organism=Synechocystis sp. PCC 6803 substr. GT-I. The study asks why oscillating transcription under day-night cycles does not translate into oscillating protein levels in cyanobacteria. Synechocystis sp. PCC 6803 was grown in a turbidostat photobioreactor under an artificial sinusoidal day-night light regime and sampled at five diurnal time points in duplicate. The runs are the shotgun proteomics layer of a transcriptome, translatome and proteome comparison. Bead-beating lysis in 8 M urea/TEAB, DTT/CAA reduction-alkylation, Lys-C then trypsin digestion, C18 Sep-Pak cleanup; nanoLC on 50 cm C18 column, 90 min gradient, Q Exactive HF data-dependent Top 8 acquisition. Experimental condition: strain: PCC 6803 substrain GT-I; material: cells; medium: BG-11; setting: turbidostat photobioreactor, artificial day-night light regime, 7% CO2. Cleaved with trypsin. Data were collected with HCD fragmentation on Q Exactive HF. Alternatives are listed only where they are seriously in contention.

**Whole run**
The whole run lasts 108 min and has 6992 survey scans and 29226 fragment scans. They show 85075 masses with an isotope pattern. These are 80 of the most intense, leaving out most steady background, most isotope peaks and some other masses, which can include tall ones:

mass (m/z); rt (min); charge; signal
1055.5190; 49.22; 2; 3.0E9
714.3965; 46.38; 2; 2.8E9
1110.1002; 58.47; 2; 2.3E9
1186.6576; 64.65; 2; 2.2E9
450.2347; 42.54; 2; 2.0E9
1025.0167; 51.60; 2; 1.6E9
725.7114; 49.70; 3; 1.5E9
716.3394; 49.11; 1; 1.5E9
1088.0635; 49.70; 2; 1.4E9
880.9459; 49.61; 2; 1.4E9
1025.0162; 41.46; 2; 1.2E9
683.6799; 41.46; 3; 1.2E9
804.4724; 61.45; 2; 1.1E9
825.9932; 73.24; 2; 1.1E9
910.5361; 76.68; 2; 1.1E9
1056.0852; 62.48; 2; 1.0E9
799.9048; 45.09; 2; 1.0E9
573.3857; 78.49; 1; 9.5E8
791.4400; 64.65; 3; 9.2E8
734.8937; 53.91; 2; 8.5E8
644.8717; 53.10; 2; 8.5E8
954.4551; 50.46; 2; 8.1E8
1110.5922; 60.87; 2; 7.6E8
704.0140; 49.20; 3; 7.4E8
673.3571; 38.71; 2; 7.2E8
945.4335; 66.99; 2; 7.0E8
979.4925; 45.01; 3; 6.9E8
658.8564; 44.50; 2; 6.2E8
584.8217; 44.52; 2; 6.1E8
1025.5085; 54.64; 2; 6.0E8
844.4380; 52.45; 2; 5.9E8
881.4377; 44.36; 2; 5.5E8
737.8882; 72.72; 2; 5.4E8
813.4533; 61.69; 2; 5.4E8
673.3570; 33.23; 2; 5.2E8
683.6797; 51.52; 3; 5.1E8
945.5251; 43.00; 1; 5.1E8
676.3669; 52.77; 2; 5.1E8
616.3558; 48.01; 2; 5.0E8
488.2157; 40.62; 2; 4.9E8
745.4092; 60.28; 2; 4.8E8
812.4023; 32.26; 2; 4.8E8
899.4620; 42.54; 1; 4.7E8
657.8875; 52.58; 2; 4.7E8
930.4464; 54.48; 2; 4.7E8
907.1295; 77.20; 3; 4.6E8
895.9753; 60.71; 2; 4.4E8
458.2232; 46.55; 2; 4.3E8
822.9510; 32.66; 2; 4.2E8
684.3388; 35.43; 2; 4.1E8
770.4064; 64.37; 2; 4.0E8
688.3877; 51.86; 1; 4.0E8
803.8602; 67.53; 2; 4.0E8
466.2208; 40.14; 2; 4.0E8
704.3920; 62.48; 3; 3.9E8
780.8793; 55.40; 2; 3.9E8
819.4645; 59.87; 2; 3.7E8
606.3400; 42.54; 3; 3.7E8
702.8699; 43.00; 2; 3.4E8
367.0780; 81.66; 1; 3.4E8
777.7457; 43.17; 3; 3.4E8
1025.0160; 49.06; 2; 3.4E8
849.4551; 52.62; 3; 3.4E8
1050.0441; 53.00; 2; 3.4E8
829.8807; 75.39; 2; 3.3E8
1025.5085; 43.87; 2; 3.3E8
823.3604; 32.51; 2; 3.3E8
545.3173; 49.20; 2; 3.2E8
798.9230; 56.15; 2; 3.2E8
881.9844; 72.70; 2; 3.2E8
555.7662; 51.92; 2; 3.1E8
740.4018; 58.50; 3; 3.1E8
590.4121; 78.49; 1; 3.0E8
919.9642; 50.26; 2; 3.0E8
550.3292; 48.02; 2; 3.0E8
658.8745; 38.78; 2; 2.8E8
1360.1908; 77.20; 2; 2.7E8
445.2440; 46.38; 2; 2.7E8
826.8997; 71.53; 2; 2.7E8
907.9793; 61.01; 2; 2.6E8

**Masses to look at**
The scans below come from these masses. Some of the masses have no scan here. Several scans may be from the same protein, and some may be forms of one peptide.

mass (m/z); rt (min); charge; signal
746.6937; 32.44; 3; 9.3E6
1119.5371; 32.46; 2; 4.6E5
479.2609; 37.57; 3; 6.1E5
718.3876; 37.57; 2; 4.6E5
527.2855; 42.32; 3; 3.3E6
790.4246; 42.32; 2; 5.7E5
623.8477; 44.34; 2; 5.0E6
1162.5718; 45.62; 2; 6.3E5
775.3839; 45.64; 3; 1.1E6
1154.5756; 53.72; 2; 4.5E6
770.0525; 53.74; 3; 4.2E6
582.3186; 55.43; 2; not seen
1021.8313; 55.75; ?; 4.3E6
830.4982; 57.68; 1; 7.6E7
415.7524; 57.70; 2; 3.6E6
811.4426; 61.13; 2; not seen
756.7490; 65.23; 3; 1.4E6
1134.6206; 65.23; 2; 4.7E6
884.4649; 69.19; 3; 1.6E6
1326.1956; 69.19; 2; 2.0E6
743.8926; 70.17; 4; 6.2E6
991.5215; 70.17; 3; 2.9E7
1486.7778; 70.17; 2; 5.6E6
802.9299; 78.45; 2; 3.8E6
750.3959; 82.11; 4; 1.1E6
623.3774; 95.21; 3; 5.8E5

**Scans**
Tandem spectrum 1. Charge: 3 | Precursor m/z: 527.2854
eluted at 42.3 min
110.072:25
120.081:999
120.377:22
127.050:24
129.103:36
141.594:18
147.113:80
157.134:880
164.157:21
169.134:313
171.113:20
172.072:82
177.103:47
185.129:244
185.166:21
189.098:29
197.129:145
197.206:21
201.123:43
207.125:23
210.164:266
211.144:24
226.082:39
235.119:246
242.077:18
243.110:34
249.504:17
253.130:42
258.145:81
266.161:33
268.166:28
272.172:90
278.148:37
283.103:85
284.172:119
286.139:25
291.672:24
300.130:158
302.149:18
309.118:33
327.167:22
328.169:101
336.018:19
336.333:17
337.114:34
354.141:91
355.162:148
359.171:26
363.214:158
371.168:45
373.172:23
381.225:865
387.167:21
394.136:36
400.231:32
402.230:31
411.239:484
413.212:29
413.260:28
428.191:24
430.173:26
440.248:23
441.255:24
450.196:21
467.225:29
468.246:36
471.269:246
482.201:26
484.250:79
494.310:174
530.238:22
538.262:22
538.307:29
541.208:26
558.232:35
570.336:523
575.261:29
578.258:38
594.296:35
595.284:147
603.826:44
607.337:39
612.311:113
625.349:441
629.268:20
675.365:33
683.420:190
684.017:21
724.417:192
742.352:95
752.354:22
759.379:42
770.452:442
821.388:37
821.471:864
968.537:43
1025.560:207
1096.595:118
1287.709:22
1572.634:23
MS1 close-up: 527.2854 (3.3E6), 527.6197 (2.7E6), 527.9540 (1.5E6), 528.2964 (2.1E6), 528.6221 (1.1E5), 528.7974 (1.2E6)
Suggested sequence: ALGNQAGFPVMLPHK
Chance of being right: 99%
Protein: Probable peptidyl-prolyl cis-trans isomerase sll0227 (sll0227, P72704)
Identified fragments: 110.072 (Imm-H), 120.081 (Imm-F), 129.103 (y1-H2O), 147.113 (y1), 157.134 (a2), 169.134 (internal PV-CO), 171.113 (internal LG), 172.072 (internal GN), 185.129 (b2), 197.129 (internal PV), 207.125 (internal PH-CO), 211.144 (internal LP), 235.119 (internal PH), 243.110 (internal NQ), 266.161 (y2-H2O), 284.172 (y2), 300.130 (internal GNQ), 302.149 (internal GFP), 328.169 (internal PVM), 363.214 (y3-H2O), 371.168 (internal GNQA), 381.225 (y3), 411.239 (y7(2+)), 413.212 (internal LGNQ), 441.255 (internal PVML), 467.225 (b5-NH3), 484.250 (b5), 494.310 (y4), 538.262 (b6-NH3), 538.307 (internal PVMLP), 594.296 (b7-H2O), 595.284 (b7-NH3), 612.311 (b7), 625.349 (y5), 675.365 (internal PVMLPH), 724.417 (y6), 742.352 (b8-NH3), 759.379 (b8), 821.471 (y7), 968.537 (y8), 1025.560 (y9), 1096.595 (y10)

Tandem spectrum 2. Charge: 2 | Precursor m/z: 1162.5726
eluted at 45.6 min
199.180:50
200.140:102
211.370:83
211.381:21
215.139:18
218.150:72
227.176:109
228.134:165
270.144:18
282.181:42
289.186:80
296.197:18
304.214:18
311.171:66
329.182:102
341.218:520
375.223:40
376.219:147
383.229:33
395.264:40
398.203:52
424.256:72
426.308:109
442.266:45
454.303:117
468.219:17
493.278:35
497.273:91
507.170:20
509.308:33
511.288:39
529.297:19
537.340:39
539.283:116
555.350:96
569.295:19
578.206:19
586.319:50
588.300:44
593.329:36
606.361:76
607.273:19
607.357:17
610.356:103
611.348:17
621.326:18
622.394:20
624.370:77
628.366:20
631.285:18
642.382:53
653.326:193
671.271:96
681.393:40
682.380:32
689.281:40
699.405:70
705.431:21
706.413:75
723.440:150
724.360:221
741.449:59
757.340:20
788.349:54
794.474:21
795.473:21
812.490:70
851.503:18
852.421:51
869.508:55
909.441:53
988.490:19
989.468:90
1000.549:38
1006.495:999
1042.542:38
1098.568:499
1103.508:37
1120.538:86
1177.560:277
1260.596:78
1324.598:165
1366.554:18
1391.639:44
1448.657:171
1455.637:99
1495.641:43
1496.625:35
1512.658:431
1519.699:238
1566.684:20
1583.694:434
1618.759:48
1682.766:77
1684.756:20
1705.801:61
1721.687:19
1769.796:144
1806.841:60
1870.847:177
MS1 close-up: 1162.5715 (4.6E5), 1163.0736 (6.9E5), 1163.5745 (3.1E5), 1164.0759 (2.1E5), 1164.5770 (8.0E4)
Suggested sequence: IINITSVAGMM[+15.9949]GNPGQANYSAAK
Chance of being right: 99%
Protein: 3-oxoacyl-[acyl-carrier-protein] reductase (fabG, P73574)
Identified fragments: 199.180 (a2), 200.140 (y2-H2O), 215.139 (internal IT), 218.150 (y2), 227.176 (b2), 228.134 (internal IN), 289.186 (y3), 311.171 (internal NIT-H2O), 329.182 (internal NIT), 341.218 (b3), 376.219 (y4), 426.308 (a4), 442.266 (internal INIT), 454.303 (b4), 468.219 (internal PGQAN), 537.340 (b5-H2O), 539.283 (y5), 555.350 (b5), 624.370 (b6-H2O), 631.285 (internal PGQANY), 642.382 (b6), 653.326 (y6), 723.440 (b7-H2O), 724.360 (y7), 741.449 (b7), 794.474 (b8-H2O), 795.473 (b8-H2O M+1), 812.490 (b8), 851.503 (b9-H2O), 852.421 (y8), 869.508 (b9), 909.441 (y9), 988.490 (y10-H2O), 989.468 (y10-NH3), 1000.549 (b10), 1006.495 (y10), 1103.508 (y11-NH3), 1120.538 (y11), 1177.560 (y12), 1260.596 (y13-CH4SO), 1324.598 (y13), 1391.639 (y14-CH4SO), 1448.657 (y15-CH4SO), 1455.637 (y14), 1495.641 (y15-NH3), 1512.658 (y15), 1519.699 (y16-CH4SO), 1583.694 (y16), 1618.759 (y17-CH4SO), 1682.766 (y17), 1705.801 (y18-CH4SO), 1769.796 (y18), 1806.841 (y19-CH4SO), 1870.847 (y19)

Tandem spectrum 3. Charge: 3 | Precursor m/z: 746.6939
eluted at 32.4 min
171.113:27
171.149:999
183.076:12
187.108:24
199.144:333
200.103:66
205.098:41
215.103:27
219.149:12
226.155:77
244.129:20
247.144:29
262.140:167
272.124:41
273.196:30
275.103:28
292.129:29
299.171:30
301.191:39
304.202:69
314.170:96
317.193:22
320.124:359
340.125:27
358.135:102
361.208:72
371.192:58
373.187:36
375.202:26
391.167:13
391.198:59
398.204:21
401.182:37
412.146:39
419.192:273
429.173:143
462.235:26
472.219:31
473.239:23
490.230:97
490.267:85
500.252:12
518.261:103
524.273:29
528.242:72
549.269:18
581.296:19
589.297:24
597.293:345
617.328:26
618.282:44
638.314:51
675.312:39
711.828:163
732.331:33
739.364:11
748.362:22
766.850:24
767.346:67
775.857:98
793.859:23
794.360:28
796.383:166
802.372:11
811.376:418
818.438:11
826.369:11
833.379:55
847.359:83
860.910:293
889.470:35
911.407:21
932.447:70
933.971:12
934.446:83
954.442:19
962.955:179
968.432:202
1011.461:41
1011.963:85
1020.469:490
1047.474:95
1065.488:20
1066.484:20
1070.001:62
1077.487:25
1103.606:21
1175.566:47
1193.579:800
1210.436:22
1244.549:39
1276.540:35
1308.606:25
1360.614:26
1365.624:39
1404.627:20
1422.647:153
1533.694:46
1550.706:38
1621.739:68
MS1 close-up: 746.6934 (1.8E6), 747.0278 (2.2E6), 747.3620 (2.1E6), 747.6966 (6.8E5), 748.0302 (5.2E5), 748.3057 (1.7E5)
Suggested sequence: VVDGFVAQGGDPKGDGTGGYVDK
Chance of being right: 99%
Protein: Probable peptidyl-prolyl cis-trans isomerase sll0227 (sll0227, P72704)
Identified fragments: 171.113 (internal VA), 171.149 (a2), 187.108 (internal VD-CO), 199.144 (b2), 200.103 (internal AQ), 205.098 (internal GF), 215.103 (internal VD), 219.149 (internal FV-CO), 226.155 (internal PK), 244.129 (y2-H2O), 247.144 (internal FV), 262.140 (y2), 272.124 (internal VDG), 299.171 (internal VAQ), 314.170 (b3), 320.124 (internal DGF), 358.135 (internal QGGD), 361.208 (y3), 371.192 (b4), 375.202 (internal GFVA), 398.204 (internal GDPK), 419.192 (internal VDGF), 490.267 (a5), 500.252 (b5-H2O), 518.261 (b5), 524.273 (y4), 581.296 (y5), 597.293 (y12(2+)), 617.328 (b6), 638.314 (y6), 711.828 (y15(2+)), 739.364 (y7), 766.850 (y16-H2O(2+)), 767.346 (y16-NH3(2+)), 775.857 (y16(2+)), 796.383 (y8), 802.372 (y17-H2O(2+)), 811.376 (y17(2+)), 860.910 (y18(2+)), 911.407 (y9), 934.446 (y19(2+)), 954.442 (y20-NH3(2+)), 962.955 (y20(2+)), 968.432 (y10), 1011.461 (y21-H2O(2+)), 1011.963 (y21-NH3(2+)), 1020.469 (y21(2+)), 1070.001 (y22(2+)), 1175.566 (y12-H2O), 1193.579 (y12), 1308.606 (y13), 1365.624 (y14), 1404.627 (y15-H2O), 1422.647 (y15), 1533.694 (y16-NH3), 1550.706 (y16), 1621.739 (y17)

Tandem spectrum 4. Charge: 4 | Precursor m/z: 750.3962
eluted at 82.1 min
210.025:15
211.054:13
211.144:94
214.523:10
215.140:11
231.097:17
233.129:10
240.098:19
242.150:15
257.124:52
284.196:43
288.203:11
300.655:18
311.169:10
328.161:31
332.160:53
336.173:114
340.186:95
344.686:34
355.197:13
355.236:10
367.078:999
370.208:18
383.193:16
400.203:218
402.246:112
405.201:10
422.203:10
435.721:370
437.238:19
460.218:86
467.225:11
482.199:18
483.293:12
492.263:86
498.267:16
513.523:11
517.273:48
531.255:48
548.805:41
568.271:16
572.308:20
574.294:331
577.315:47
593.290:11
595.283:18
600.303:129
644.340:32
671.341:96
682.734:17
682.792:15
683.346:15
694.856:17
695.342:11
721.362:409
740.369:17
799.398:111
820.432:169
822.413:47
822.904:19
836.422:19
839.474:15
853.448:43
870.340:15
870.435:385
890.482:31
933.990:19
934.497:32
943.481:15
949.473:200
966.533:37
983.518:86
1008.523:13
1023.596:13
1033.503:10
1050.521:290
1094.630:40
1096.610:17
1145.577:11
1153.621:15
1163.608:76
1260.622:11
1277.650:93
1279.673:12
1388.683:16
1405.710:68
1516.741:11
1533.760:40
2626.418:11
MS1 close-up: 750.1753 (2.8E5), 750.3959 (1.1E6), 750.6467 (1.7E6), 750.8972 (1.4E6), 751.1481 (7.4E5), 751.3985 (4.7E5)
Suggested sequence: [+26.0157]-IAEPYAQALIGLAQQQNLTEVFGDNLR
Chance of being right: 80%
Also possible: something unlisted - 20%
Protein: ATP synthase subunit delta (atpH, P27180), if the peptide is right
Identified fragments: 211.144 (b2), 215.140 (internal LT), 231.097 (internal TE), 242.150 (internal GLA), 257.124 (internal QQ), 284.196 (internal LIG), 288.203 (y2), 328.161 (internal AQQ), 332.160 (internal PYA), 340.186 (b3), 355.236 (internal ALIG), 370.208 (internal GLAQ), 402.246 (y3), 437.238 (b4), 460.218 (internal PYAQ), 517.273 (y4), 531.255 (internal PYAQA), 572.308 (a5), 574.294 (y5), 600.303 (b5), 644.340 (internal PYAQAL), 671.341 (b6), 721.362 (y6), 799.398 (b7), 820.432 (y7), 822.413 (y14-H2O(2+)), 822.904 (y14-NH3(2+)), 870.435 (b8), 943.481 (y17-NH3(2+)), 949.473 (y8), 983.518 (b9), 1008.523 (y18(2+)), 1033.503 (y9-NH3), 1050.521 (y9), 1096.610 (b10), 1153.621 (b11), 1163.608 (y10), 1260.622 (y11-NH3), 1277.650 (y11), 1388.683 (y12-NH3), 1405.710 (y12), 1516.741 (y13-NH3), 1533.760 (y13)

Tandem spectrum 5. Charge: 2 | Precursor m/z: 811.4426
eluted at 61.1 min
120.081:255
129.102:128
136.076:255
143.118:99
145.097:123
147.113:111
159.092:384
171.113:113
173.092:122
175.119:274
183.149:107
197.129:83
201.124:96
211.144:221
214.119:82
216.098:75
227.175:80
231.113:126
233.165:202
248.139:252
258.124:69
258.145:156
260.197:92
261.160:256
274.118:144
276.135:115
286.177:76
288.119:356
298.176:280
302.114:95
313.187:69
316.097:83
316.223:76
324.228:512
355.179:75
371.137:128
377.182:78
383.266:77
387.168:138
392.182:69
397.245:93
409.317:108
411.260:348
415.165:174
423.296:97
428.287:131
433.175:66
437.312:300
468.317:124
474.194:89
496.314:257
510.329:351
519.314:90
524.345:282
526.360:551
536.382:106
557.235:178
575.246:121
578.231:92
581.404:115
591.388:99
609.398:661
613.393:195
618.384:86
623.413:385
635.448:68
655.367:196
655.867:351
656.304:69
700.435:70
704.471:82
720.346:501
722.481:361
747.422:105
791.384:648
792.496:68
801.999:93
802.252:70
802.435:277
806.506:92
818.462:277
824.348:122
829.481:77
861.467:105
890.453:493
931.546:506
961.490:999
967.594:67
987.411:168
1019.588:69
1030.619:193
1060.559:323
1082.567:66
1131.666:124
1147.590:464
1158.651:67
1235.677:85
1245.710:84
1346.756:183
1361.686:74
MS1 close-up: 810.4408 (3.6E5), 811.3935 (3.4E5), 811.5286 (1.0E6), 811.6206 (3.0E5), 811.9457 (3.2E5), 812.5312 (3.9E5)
Suggested sequence: QFTNTVLAEVTSALK
Chance of being right: 99%
Protein: ATP synthase subunit delta (atpH, P27180)
Identified fragments: 120.081 (Imm-F), 129.102 (y1-H2O), 147.113 (y1), 248.139 (a2), 258.124 (b2-H2O), 260.197 (y2), 276.135 (b2), 377.182 (b3), 474.194 (b4-NH3), 519.314 (y5), 575.246 (b5-NH3), 618.384 (y6), 747.422 (y7), 802.435 (prec-H2O(2+)), 818.462 (y8), 931.546 (y9), 1030.619 (y10), 1131.666 (y11), 1245.710 (y12), 1346.756 (y13)

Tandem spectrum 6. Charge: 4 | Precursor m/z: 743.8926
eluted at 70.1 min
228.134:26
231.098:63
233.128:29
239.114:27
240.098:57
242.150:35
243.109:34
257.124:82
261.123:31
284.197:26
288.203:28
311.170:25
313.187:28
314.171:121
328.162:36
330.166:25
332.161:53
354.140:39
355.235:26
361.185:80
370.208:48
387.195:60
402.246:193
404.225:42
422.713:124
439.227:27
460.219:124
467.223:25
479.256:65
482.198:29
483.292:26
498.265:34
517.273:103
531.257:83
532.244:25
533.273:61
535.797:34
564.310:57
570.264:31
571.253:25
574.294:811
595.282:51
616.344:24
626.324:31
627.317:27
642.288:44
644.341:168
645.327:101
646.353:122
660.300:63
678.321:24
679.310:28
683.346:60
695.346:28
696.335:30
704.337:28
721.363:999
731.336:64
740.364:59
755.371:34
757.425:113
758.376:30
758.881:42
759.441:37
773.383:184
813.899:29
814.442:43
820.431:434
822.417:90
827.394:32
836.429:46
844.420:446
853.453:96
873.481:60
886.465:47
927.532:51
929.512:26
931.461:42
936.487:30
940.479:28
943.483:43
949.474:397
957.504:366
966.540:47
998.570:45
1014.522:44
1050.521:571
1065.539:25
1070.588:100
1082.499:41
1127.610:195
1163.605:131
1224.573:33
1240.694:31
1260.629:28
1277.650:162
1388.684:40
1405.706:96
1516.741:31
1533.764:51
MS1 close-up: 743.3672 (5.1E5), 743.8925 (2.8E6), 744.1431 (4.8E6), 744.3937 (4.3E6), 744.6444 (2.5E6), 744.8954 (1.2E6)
Suggested sequence: IAEPYAQALIGLAQQQNLTEVFGDNLR
Chance of being right: 99%
Protein: ATP synthase subunit delta (atpH, P27180)
Identified fragments: 228.134 (internal NL), 231.098 (internal TE), 233.128 (internal PY-CO), 242.150 (internal GLA), 243.109 (internal QN), 257.124 (internal QQ), 261.123 (internal PY), 284.197 (internal LIG), 288.203 (y2), 313.187 (internal QAL), 314.171 (b3), 328.162 (internal AQQ), 330.166 (internal TEV), 332.161 (internal PYA), 355.235 (internal ALIG), 361.185 (y6(2+)), 370.208 (internal GLAQ), 402.246 (y3), 460.219 (internal PYAQ), 517.273 (y4), 531.257 (internal PYAQA), 627.317 (b6-H2O), 644.341 (internal PYAQAL), 645.327 (b6), 704.337 (y6-NH3), 721.363 (y6), 755.371 (b7-H2O), 758.376 (y13-H2O(2+)), 758.881 (y13-H2O(2+) M+1), 773.383 (b7), 820.431 (y7), 822.417 (y14-H2O(2+)), 827.394 (b8-NH3), 844.420 (b8), 929.512 (a9), 931.461 (y8-H2O), 940.479 (b9-NH3), 943.483 (y17-NH3(2+)), 949.474 (y8), 957.504 (b9), 1050.521 (y9), 1070.588 (b10), 1127.610 (b11), 1163.605 (y10), 1240.694 (b12), 1260.629 (y11-NH3), 1277.650 (y11), 1388.684 (y12-NH3), 1405.706 (y12), 1516.741 (y13-NH3), 1533.764 (y13)

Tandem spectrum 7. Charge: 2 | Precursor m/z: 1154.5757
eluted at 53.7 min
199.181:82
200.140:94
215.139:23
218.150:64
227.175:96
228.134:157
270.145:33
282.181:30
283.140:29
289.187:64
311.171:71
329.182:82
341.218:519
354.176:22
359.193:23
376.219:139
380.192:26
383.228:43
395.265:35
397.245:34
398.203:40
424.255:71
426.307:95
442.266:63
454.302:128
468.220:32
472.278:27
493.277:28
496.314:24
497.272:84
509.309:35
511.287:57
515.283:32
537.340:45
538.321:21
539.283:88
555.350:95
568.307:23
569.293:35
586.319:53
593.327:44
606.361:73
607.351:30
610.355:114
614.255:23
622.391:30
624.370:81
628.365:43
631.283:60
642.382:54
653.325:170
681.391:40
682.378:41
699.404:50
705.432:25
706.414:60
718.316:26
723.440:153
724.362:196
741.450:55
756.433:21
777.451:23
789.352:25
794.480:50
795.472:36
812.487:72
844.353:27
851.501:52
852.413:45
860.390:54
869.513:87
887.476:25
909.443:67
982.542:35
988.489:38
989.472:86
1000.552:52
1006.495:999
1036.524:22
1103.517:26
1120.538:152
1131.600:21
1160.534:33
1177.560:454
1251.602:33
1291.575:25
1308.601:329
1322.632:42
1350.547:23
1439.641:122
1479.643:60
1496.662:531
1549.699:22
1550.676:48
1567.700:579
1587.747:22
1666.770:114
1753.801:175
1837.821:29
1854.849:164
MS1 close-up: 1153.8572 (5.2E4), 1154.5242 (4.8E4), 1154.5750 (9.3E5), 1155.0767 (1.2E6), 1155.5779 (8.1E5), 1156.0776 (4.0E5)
Relative to scan 2, this peptide measures about 15.99 Da lighter. The peaks in common include scan 2's y5, y6, y7, y8, y9, y10, y11 and y12. Shifted by that mass: that scan's y13 to 1308.601, y14 to 1439.641, y15 to 1496.662, y16 to 1567.700, y17 to 1666.770.
Suggested sequence: IINITSVAGMMGNPGQANYSAAK
Chance of being right: 99%
Protein: 3-oxoacyl-[acyl-carrier-protein] reductase (fabG, P73574)
Identified fragments: 199.181 (a2), 200.140 (y2-H2O), 215.139 (internal IT), 218.150 (y2), 227.175 (b2), 228.134 (internal IN), 283.140 (internal PGQ), 289.187 (y3), 311.171 (internal NIT-H2O), 329.182 (internal NIT), 341.218 (b3), 354.176 (internal PGQA), 359.193 (y4-NH3), 376.219 (y4), 426.307 (a4), 442.266 (internal INIT), 454.302 (b4), 468.220 (internal PGQAN), 537.340 (b5-H2O), 538.321 (b5-NH3), 539.283 (y5), 555.350 (b5), 624.370 (b6-H2O), 631.283 (internal PGQANY), 642.382 (b6), 653.325 (y6), 723.440 (b7-H2O), 724.362 (y7), 741.450 (b7), 794.480 (b8-H2O), 812.487 (b8), 851.501 (b9-H2O), 852.413 (y8), 869.513 (b9), 909.443 (y9), 982.542 (b10-H2O), 988.489 (y10-H2O), 989.472 (y10-NH3), 1000.552 (b10), 1006.495 (y10), 1103.517 (y11-NH3), 1120.538 (y11), 1131.600 (b11), 1160.534 (y12-NH3), 1177.560 (y12), 1291.575 (y13-NH3), 1308.601 (y13), 1439.641 (y14), 1479.643 (y15-NH3), 1496.662 (y15), 1549.699 (y16-H2O), 1550.676 (y16-NH3), 1567.700 (y16), 1666.770 (y17), 1753.801 (y18), 1837.821 (y19-NH3), 1854.849 (y19)

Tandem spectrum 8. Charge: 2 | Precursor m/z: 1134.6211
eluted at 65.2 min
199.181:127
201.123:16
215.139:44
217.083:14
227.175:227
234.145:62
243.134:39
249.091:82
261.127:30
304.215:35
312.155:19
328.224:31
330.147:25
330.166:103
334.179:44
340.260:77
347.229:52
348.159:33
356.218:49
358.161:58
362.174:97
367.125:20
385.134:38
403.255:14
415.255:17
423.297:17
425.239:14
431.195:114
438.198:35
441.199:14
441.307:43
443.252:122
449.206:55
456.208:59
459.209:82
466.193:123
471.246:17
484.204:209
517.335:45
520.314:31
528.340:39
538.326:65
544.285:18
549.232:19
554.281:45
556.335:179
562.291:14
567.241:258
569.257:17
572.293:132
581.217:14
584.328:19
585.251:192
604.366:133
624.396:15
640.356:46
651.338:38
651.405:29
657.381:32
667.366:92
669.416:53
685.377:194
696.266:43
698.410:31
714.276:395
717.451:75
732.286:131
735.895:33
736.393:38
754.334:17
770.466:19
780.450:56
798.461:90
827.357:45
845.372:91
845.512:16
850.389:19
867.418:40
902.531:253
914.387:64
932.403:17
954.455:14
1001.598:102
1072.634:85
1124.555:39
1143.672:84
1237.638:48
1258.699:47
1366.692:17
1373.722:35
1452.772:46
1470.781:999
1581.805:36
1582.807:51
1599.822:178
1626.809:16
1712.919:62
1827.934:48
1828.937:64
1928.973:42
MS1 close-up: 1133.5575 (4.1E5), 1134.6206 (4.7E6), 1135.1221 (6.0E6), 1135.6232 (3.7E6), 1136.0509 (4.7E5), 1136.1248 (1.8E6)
Suggested sequence: ILLTDLEPDDAAVGQISGLISK
Chance of being right: 99%
Protein: Sll0443 protein (sll0443, P74685)
Identified fragments: 199.181 (a2), 201.123 (internal IS), 215.139 (internal LT), 217.083 (internal TD), 227.175 (b2), 234.145 (y2), 243.134 (internal LE), 312.155 (internal LTD-H2O), 328.224 (internal LLT), 330.166 (internal LTD), 340.260 (b3), 347.229 (y3), 358.161 (internal DLE), 423.297 (b4-H2O), 441.307 (b4), 443.252 (internal LLTD), 459.209 (internal TDLE), 517.335 (y5), 528.340 (a5), 538.326 (b5-H2O), 556.335 (b5), 569.257 (internal PDDAAV), 604.366 (y6), 651.405 (b6-H2O), 669.416 (b6), 717.451 (y7), 735.895 (y15(2+)), 736.393 (y15(2+) M+1), 770.466 (a7), 780.450 (b7-H2O), 798.461 (b7), 845.512 (y8), 902.531 (y9), 1001.598 (y10), 1072.634 (y11), 1143.672 (y12), 1258.699 (y13), 1373.722 (y14), 1452.772 (y15-H2O), 1470.781 (y15), 1581.805 (y16-H2O), 1582.807 (y16-NH3), 1599.822 (y16), 1712.919 (y17), 1827.934 (y18), 1828.937 (y18 M+1), 1928.973 (y19)

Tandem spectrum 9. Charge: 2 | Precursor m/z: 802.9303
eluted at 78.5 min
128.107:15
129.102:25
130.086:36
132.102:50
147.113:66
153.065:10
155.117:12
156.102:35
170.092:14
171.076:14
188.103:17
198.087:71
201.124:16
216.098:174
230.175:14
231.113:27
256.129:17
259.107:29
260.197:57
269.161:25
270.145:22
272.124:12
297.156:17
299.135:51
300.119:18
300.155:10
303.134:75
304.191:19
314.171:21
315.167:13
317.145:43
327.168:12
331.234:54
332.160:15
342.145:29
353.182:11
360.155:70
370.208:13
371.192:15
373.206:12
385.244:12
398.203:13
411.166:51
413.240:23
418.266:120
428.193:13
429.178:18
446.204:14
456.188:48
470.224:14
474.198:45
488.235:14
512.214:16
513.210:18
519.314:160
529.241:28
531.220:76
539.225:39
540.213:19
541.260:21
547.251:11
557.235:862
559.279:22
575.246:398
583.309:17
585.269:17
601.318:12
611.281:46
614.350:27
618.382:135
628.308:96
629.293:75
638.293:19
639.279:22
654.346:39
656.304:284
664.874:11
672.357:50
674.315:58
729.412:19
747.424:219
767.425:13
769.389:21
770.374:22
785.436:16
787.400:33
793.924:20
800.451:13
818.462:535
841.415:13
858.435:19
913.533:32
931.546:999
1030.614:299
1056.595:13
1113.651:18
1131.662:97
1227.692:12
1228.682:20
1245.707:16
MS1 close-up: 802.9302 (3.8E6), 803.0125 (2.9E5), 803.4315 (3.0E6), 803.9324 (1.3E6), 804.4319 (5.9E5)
Compared with scan 5, this peptide measures about 17.02 Da lighter. The peaks in common include that scan's y5, y6, y7, y8, y9, y10, y11 and y12. Moved by the same mass: scan 5's b2 to 259.107, b3 to 360.155.
Suggested sequence: [-17.0265]-QFTNTVLAEVTSALK
Chance of being right: 99%
Protein: ATP synthase subunit delta (atpH, P27180)
Identified fragments: 129.102 (y1-H2O), 130.086 (y1-NH3), 147.113 (y1), 188.103 (internal TN-CO), 198.087 (internal TN-H2O), 201.124 (internal TV), 216.098 (internal TN), 231.113 (a2), 259.107 (b2), 260.197 (y2), 297.156 (internal NTV-H2O), 299.135 (internal TNT-H2O), 300.155 (internal AEV), 314.171 (internal LAE), 315.167 (internal NTV), 317.145 (internal TNT), 331.234 (y3), 332.160 (a3), 342.145 (b3-H2O), 360.155 (b3), 373.206 (internal TSAL), 385.244 (internal TVLA), 413.240 (internal VLAE), 418.266 (y4), 446.204 (a4), 456.188 (b4-H2O), 474.198 (b4), 519.314 (y5), 547.251 (a5), 557.235 (b5-H2O), 575.246 (b5), 614.350 (y12-H2O(2+)), 618.382 (y6), 656.304 (b6-H2O), 664.874 (y13-H2O(2+)), 674.315 (b6), 729.412 (y7-H2O), 747.424 (y7), 769.389 (b7-H2O), 770.374 (b7-NH3), 787.400 (b7), 793.924 (prec-H2O(2+)), 800.451 (y8-H2O), 818.462 (y8), 841.415 (b8-NH3), 858.435 (b8), 913.533 (y9-H2O), 931.546 (y9), 1030.614 (y10), 1113.651 (y11-H2O), 1131.662 (y11), 1227.692 (y12-H2O), 1228.682 (y12-NH3), 1245.707 (y12)

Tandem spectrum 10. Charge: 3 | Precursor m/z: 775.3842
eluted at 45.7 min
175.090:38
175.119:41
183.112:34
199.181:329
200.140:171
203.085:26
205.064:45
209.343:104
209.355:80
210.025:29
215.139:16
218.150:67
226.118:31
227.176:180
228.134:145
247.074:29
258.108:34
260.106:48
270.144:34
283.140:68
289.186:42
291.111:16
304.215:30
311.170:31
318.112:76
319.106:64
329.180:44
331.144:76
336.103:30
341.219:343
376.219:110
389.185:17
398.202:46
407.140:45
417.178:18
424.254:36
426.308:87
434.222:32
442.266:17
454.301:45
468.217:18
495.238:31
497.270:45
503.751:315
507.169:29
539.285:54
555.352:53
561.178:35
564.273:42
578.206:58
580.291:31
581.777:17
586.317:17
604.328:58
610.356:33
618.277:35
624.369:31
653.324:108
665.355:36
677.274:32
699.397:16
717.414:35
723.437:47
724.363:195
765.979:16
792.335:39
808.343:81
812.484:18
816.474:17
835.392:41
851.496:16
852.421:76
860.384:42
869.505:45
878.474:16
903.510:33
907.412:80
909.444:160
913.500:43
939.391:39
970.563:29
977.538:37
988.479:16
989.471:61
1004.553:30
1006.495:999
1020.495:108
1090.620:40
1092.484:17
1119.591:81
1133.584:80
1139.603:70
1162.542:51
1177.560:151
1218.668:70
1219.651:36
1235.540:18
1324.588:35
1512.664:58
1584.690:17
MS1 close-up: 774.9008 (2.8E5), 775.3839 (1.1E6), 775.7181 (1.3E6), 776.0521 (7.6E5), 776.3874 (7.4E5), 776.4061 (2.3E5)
Same neutral mass as scan 2, in a different charge state and at about the same time. The peaks in common include that scan's y6, y7, y8, y9, y10, y12, y13 and y15.
Suggested sequence: IINITSVAGMM[+15.9949]GNPGQANYSAAK
Chance of being right: 90%
Also possible: IINITSVAGM[+15.9949]MGNPGQANYSAAK - 10%
Too few site-determining ions to place the modification firmly.
Protein: 3-oxoacyl-[acyl-carrier-protein] reductase (fabG, P73574)
Identified fragments (top candidate): 199.181 (a2), 200.140 (y2-H2O), 205.064 (internal M[+15.9949]G), 215.139 (internal IT), 218.150 (y2), 227.176 (b2), 228.134 (internal IN), 260.106 (internal AGM), 270.144 (y5(2+)), 283.140 (internal PGQ), 289.186 (y3), 311.170 (internal NIT-H2O), 319.106 (internal M[+15.9949]GN), 329.180 (internal NIT), 336.103 (internal GMM[+15.9949]), 341.219 (b3), 376.219 (y4), 407.140 (internal AGMM[+15.9949]), 426.308 (a4), 442.266 (internal INIT), 454.301 (b4), 468.217 (internal PGQAN), 495.238 (y10-NH3(2+)), 503.751 (y10(2+)), 539.285 (y5), 555.352 (b5), 624.369 (b6-H2O), 653.324 (y6), 723.437 (b7-H2O), 724.363 (y7), 812.484 (b8), 835.392 (y8-NH3), 851.496 (b9-H2O), 852.421 (y8), 869.505 (b9), 909.444 (y9), 988.479 (y10-H2O), 989.471 (y10-NH3), 1006.495 (y10), 1177.560 (y12), 1324.588 (y13), 1512.664 (y15)

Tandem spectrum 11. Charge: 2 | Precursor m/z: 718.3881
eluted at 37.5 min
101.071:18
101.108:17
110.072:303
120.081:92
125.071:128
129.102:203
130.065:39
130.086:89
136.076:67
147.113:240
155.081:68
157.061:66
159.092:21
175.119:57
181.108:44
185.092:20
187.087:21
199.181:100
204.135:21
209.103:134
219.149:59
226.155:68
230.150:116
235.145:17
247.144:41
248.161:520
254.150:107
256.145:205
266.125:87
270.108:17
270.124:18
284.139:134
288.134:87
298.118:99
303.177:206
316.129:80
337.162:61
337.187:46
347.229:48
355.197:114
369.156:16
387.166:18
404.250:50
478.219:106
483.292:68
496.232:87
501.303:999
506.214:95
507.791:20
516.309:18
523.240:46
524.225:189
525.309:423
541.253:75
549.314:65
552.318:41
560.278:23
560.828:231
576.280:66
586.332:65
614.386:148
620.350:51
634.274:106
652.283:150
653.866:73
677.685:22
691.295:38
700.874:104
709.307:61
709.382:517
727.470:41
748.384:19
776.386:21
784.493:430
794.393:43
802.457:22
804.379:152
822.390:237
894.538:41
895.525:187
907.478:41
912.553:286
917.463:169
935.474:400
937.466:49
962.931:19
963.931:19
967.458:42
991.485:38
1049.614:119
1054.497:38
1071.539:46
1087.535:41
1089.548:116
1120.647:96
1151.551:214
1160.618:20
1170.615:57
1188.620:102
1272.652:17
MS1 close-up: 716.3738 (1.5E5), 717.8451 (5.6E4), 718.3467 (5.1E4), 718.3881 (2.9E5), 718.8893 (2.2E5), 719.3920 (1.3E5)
Suggested sequence: EWAHQGLLPGVTK
Chance of being right: 99%
Protein: Small ribosomal subunit protein uS14 (rpsN, P48944)
Identified fragments: 101.071 (Imm-Q), 101.108 (Imm-K), 110.072 (Imm-H), 129.102 (y1-H2O), 130.086 (y1-NH3), 147.113 (y1), 155.081 (internal PG), 159.092 (Imm-W), 181.108 (internal AH-CO), 209.103 (internal AH), 230.150 (y2-H2O), 248.161 (y2), 254.150 (internal PGV), 266.125 (internal HQ), 288.134 (a2), 298.118 (b2-H2O), 316.129 (b2), 337.162 (internal AHQ), 347.229 (y3), 355.197 (internal PGVT), 369.156 (b3-H2O), 387.166 (b3), 404.250 (y4), 483.292 (y5-H2O), 496.232 (a4), 501.303 (y5), 506.214 (b4-H2O), 516.309 (y10-H2O(2+)), 523.240 (internal WAHQ), 524.225 (b4), 525.309 (y10(2+)), 552.318 (y11-NH3(2+)), 560.828 (y11(2+)), 614.386 (y6), 634.274 (b5-H2O), 652.283 (b5), 653.866 (y12(2+)), 691.295 (b6-H2O), 709.307 (b6), 709.382 (prec-H2O(2+)), 727.470 (y7), 784.493 (y8), 794.393 (a7), 804.379 (b7-H2O), 822.390 (b7), 894.538 (y9-H2O), 895.525 (y9-NH3), 907.478 (a8), 912.553 (y9), 917.463 (b8-H2O), 935.474 (b8), 1049.614 (y10), 1071.539 (b10-H2O), 1089.548 (b10), 1120.647 (y11), 1160.618 (a11), 1170.615 (b11-H2O), 1188.620 (b11)

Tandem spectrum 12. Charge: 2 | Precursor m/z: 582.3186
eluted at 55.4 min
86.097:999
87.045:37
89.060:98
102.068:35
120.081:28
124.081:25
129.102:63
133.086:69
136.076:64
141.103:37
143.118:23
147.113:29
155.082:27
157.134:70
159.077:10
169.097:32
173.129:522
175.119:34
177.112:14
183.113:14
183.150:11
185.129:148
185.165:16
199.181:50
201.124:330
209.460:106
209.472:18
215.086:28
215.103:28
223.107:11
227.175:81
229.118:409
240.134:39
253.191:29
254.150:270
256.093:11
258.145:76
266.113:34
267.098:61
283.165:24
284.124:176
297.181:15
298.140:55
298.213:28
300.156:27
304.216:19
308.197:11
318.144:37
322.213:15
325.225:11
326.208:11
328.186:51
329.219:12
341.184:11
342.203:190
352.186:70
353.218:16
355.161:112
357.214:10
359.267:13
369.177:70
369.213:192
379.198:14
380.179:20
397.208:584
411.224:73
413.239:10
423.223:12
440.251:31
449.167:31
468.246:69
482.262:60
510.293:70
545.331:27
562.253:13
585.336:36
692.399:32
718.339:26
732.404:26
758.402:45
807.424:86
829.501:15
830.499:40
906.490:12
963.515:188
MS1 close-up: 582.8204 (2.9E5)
Suggested sequence: SIGVDFADLVK
Chance of being right: 99%
Protein: Putative esterase sll0410 (sll0410, Q55116)
Identified fragments: 86.097 (Imm-L/I), 120.081 (Imm-F), 129.102 (y1-H2O), 147.113 (y1), 173.129 (a2), 183.113 (b2-H2O), 201.124 (b2), 240.134 (b3-H2O), 258.145 (b3), 300.156 (internal ADL), 328.186 (internal DLV), 329.219 (a4), 357.214 (b4), 359.267 (y3), 449.167 (internal DFAD), 482.262 (y9(2+)), 545.331 (y5), 692.399 (y6), 807.424 (y7), 906.490 (y8), 963.515 (y9)

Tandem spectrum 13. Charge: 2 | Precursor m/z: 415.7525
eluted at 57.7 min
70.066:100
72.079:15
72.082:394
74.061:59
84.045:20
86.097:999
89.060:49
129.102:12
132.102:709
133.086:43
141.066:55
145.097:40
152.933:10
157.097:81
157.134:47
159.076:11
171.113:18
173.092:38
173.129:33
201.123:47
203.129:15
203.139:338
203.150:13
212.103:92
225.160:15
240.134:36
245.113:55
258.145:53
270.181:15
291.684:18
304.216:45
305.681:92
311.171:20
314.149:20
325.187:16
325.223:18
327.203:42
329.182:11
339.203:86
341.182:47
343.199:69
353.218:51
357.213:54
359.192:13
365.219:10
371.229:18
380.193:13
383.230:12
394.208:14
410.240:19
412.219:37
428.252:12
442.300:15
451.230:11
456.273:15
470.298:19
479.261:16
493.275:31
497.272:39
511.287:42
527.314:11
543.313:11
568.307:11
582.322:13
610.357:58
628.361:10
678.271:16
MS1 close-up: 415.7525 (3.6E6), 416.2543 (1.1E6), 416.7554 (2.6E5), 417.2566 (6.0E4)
Suggested sequence: VGLSLGTAL
Chance of being right: 99%
Protein: ATP synthase subunit delta (atpH, P27180)
Identified fragments: 72.082 (Imm-V), 74.061 (Imm-T), 86.097 (Imm-L/I), 129.102 (a2), 132.102 (y1), 141.066 (internal GT-H2O), 145.097 (internal TA-CO), 157.097 (b2), 159.076 (internal GT), 171.113 (internal GL), 173.092 (internal TA), 173.129 (internal LS-CO), 201.123 (internal LS), 203.139 (y2), 240.134 (internal GLS-H2O), 258.145 (internal GLS), 270.181 (b3), 339.203 (b4-H2O), 343.199 (y4-H2O), 357.213 (b4), 359.192 (internal SLGT), 371.229 (internal GLSL), 442.300 (a5), 470.298 (b5), 527.314 (b6), 543.313 (y6-H2O), 610.357 (b7-H2O), 628.361 (b7)

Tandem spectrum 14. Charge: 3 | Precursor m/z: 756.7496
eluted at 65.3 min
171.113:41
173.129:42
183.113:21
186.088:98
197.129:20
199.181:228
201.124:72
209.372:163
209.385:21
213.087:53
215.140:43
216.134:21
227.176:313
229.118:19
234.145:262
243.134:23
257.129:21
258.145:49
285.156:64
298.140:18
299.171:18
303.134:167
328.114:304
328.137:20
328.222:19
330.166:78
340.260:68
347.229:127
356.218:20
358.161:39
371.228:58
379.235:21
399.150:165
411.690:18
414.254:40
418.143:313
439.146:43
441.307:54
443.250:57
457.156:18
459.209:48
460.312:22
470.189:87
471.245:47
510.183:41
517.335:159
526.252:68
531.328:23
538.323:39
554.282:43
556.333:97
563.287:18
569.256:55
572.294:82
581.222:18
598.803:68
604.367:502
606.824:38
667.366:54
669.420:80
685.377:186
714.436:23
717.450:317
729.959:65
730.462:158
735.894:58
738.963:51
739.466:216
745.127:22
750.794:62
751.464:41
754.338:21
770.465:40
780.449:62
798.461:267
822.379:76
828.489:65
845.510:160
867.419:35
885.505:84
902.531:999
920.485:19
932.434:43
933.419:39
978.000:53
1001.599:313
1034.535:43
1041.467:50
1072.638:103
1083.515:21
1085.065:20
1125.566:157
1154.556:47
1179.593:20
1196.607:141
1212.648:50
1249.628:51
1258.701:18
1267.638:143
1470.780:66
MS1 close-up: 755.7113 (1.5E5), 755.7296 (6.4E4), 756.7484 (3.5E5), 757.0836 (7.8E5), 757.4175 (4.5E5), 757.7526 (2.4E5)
Same neutral mass as scan 8, at another charge and at about the same time. The peaks in common include that scan's y7, y8, y9, y10, y11, y13, y15 and y15(2+).
Suggested sequence: ILLTDLEPDDAAVGQISGLISK
Chance of being right: 99%
Protein: Sll0443 protein (sll0443, P74685)
Identified fragments: 171.113 (internal AV), 173.129 (internal IS-CO), 183.113 (internal IS-H2O), 186.088 (internal GQ), 197.129 (internal LT-H2O), 199.181 (a2), 201.124 (internal IS), 213.087 (internal PD), 215.140 (internal LT), 216.134 (y2-H2O), 227.176 (b2), 229.118 (internal DL), 234.145 (y2), 243.134 (internal LE), 258.145 (internal ISG), 285.156 (internal VGQ), 299.171 (internal GQI), 328.114 (internal PDD), 328.222 (internal LLT), 330.166 (internal LTD), 340.260 (b3), 347.229 (y3), 358.161 (internal DLE), 371.228 (internal ISGL), 399.150 (internal PDDA), 414.254 (y8-H2O(2+)), 441.307 (b4), 443.250 (internal LLTD), 457.156 (internal EPDD), 459.209 (internal TDLE), 460.312 (y4), 470.189 (internal PDDAA), 517.335 (y5), 538.323 (b5-H2O), 556.333 (b5), 569.256 (internal PDDAAV), 604.367 (y6), 669.420 (b6), 717.450 (y7), 735.894 (y15(2+)), 770.465 (a7), 780.449 (b7-H2O), 798.461 (b7), 828.489 (y8-NH3), 845.510 (y8), 885.505 (y9-NH3), 902.531 (y9), 1001.599 (y10), 1072.638 (y11), 1125.566 (b10), 1196.607 (b11), 1249.628 (b12-H2O), 1258.701 (y13), 1267.638 (b12), 1470.780 (y15)

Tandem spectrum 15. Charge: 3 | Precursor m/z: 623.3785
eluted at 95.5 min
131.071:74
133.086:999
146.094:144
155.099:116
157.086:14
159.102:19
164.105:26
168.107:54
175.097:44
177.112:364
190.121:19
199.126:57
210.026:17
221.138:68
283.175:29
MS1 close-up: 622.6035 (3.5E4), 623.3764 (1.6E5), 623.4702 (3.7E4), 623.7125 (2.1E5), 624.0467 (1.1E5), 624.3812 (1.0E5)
Suggested sequence: no reliable match

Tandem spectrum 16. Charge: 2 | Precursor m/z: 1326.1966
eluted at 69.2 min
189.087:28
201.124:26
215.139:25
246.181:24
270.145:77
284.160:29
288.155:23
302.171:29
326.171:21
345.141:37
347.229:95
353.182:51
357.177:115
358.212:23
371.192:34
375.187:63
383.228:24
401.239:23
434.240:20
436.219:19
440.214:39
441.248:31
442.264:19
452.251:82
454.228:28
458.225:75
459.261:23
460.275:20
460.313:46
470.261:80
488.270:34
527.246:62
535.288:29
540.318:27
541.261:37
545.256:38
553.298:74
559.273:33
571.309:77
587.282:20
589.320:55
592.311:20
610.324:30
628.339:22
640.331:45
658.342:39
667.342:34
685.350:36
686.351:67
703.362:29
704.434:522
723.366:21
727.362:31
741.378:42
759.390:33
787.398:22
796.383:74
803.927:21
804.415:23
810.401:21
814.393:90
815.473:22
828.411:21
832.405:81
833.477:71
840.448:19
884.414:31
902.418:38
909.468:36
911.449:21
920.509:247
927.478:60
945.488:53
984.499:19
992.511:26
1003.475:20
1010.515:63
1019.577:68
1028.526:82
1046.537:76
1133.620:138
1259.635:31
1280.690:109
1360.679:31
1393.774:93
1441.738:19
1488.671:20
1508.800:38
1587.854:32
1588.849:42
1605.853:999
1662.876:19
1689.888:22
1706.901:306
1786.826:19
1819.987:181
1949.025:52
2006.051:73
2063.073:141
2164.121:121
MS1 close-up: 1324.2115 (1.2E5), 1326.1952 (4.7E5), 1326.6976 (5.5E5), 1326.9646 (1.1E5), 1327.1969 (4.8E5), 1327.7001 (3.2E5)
Suggested sequence: STVSLTGGELTPDLFNVSEPFLTVK
Chance of being right: 99%
Protein: Sll0443 protein (sll0443, P74685)
Identified fragments: 189.087 (b2), 201.124 (internal TV), 215.139 (internal LT), 246.181 (y2), 270.145 (b3-H2O), 284.160 (internal SLT-H2O), 288.155 (b3), 302.171 (internal SLT), 326.171 (internal PDL), 345.141 (internal TGGE), 347.229 (y3), 357.177 (b4-H2O), 358.212 (internal PFL), 375.187 (b4), 401.239 (internal TVSL), 459.261 (internal PFLT), 460.275 (a5), 460.313 (y4), 470.261 (b5-H2O), 488.270 (b5), 571.309 (b6-H2O), 587.282 (internal PDLFN), 589.320 (b6), 685.350 (b8-H2O), 686.351 (internal PDLFNV), 703.362 (b8), 704.434 (y6), 804.415 (a9), 814.393 (b9-H2O), 815.473 (y7-H2O), 832.405 (b9), 833.477 (y7), 920.509 (y8), 927.478 (b10-H2O), 945.488 (b10), 1019.577 (y9), 1028.526 (b11-H2O), 1046.537 (b11), 1133.620 (y10), 1280.690 (y11), 1393.774 (y12), 1508.800 (y13), 1587.854 (y14-H2O), 1588.849 (y14-H2O M+1), 1605.853 (y14), 1689.888 (y15-NH3), 1706.901 (y15), 1819.987 (y16), 1949.025 (y17), 2006.051 (y18), 2063.073 (y19), 2164.121 (y20)

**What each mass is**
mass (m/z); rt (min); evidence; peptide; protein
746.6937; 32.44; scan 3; VVDGFVAQGGDPKGDGTGGYVDK; sll0227
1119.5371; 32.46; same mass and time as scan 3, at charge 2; VVDGFVAQGGDPKGDGTGGYVDK; sll0227
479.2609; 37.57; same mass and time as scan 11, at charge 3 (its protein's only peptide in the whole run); EWAHQGLLPGVTK; rpsN (rests on one peptide)
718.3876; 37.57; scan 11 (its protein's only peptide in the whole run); EWAHQGLLPGVTK; rpsN (rests on one peptide)
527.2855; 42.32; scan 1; ALGNQAGFPVMLPHK; sll0227
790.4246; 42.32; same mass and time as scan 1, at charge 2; ALGNQAGFPVMLPHK; sll0227
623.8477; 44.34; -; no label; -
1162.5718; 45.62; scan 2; IINITSVAGMM[+15.9949]GNPGQANYSAAK; fabG
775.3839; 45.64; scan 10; IINITSVAGMM[+15.9949]GNPGQANYSAAK (site uncertain); fabG
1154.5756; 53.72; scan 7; IINITSVAGMMGNPGQANYSAAK; fabG
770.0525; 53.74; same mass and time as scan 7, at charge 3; IINITSVAGMMGNPGQANYSAAK; fabG
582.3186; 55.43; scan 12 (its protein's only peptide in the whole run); SIGVDFADLVK; sll0410 (rests on one peptide)
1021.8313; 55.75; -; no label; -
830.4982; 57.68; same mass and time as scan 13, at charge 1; VGLSLGTAL; atpH
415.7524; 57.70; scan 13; VGLSLGTAL; atpH
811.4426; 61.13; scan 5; QFTNTVLAEVTSALK; atpH
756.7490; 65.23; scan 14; ILLTDLEPDDAAVGQISGLISK; Sll0443 protein (P74685)
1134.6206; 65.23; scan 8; ILLTDLEPDDAAVGQISGLISK; Sll0443 protein (P74685)
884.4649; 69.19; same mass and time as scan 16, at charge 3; STVSLTGGELTPDLFNVSEPFLTVK; Sll0443 protein (P74685)
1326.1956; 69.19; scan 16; STVSLTGGELTPDLFNVSEPFLTVK; Sll0443 protein (P74685)
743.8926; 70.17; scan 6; IAEPYAQALIGLAQQQNLTEVFGDNLR; atpH
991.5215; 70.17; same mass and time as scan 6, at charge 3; IAEPYAQALIGLAQQQNLTEVFGDNLR; atpH
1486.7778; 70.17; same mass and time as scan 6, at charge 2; IAEPYAQALIGLAQQQNLTEVFGDNLR; atpH
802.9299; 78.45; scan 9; [-17.0265]-QFTNTVLAEVTSALK; atpH
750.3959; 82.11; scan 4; [+26.0157]-IAEPYAQALIGLAQQQNLTEVFGDNLR (uncertain); atpH, if the peptide is right
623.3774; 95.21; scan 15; no label; -

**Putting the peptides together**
- Scans 1 and 3: 2 peptides of Probable peptidyl-prolyl cis-trans isomerase sll0227 (sll0227, P72704). These scans cover residues 110-132 and 162-176 of its 246 residues.
- Scans 5, 6, 9 and 13: 3 peptides of ATP synthase subunit delta (atpH, P27180). These scans cover residues 10-36, 107-121 and 177-185 of its 185 residues. Scan 4 may belong here too.
- Scans 8, 14 and 16: 2 peptides of Sll0443 protein (sll0443, P74685). These scans cover residues 179-200 and 352-376 of its 469 residues.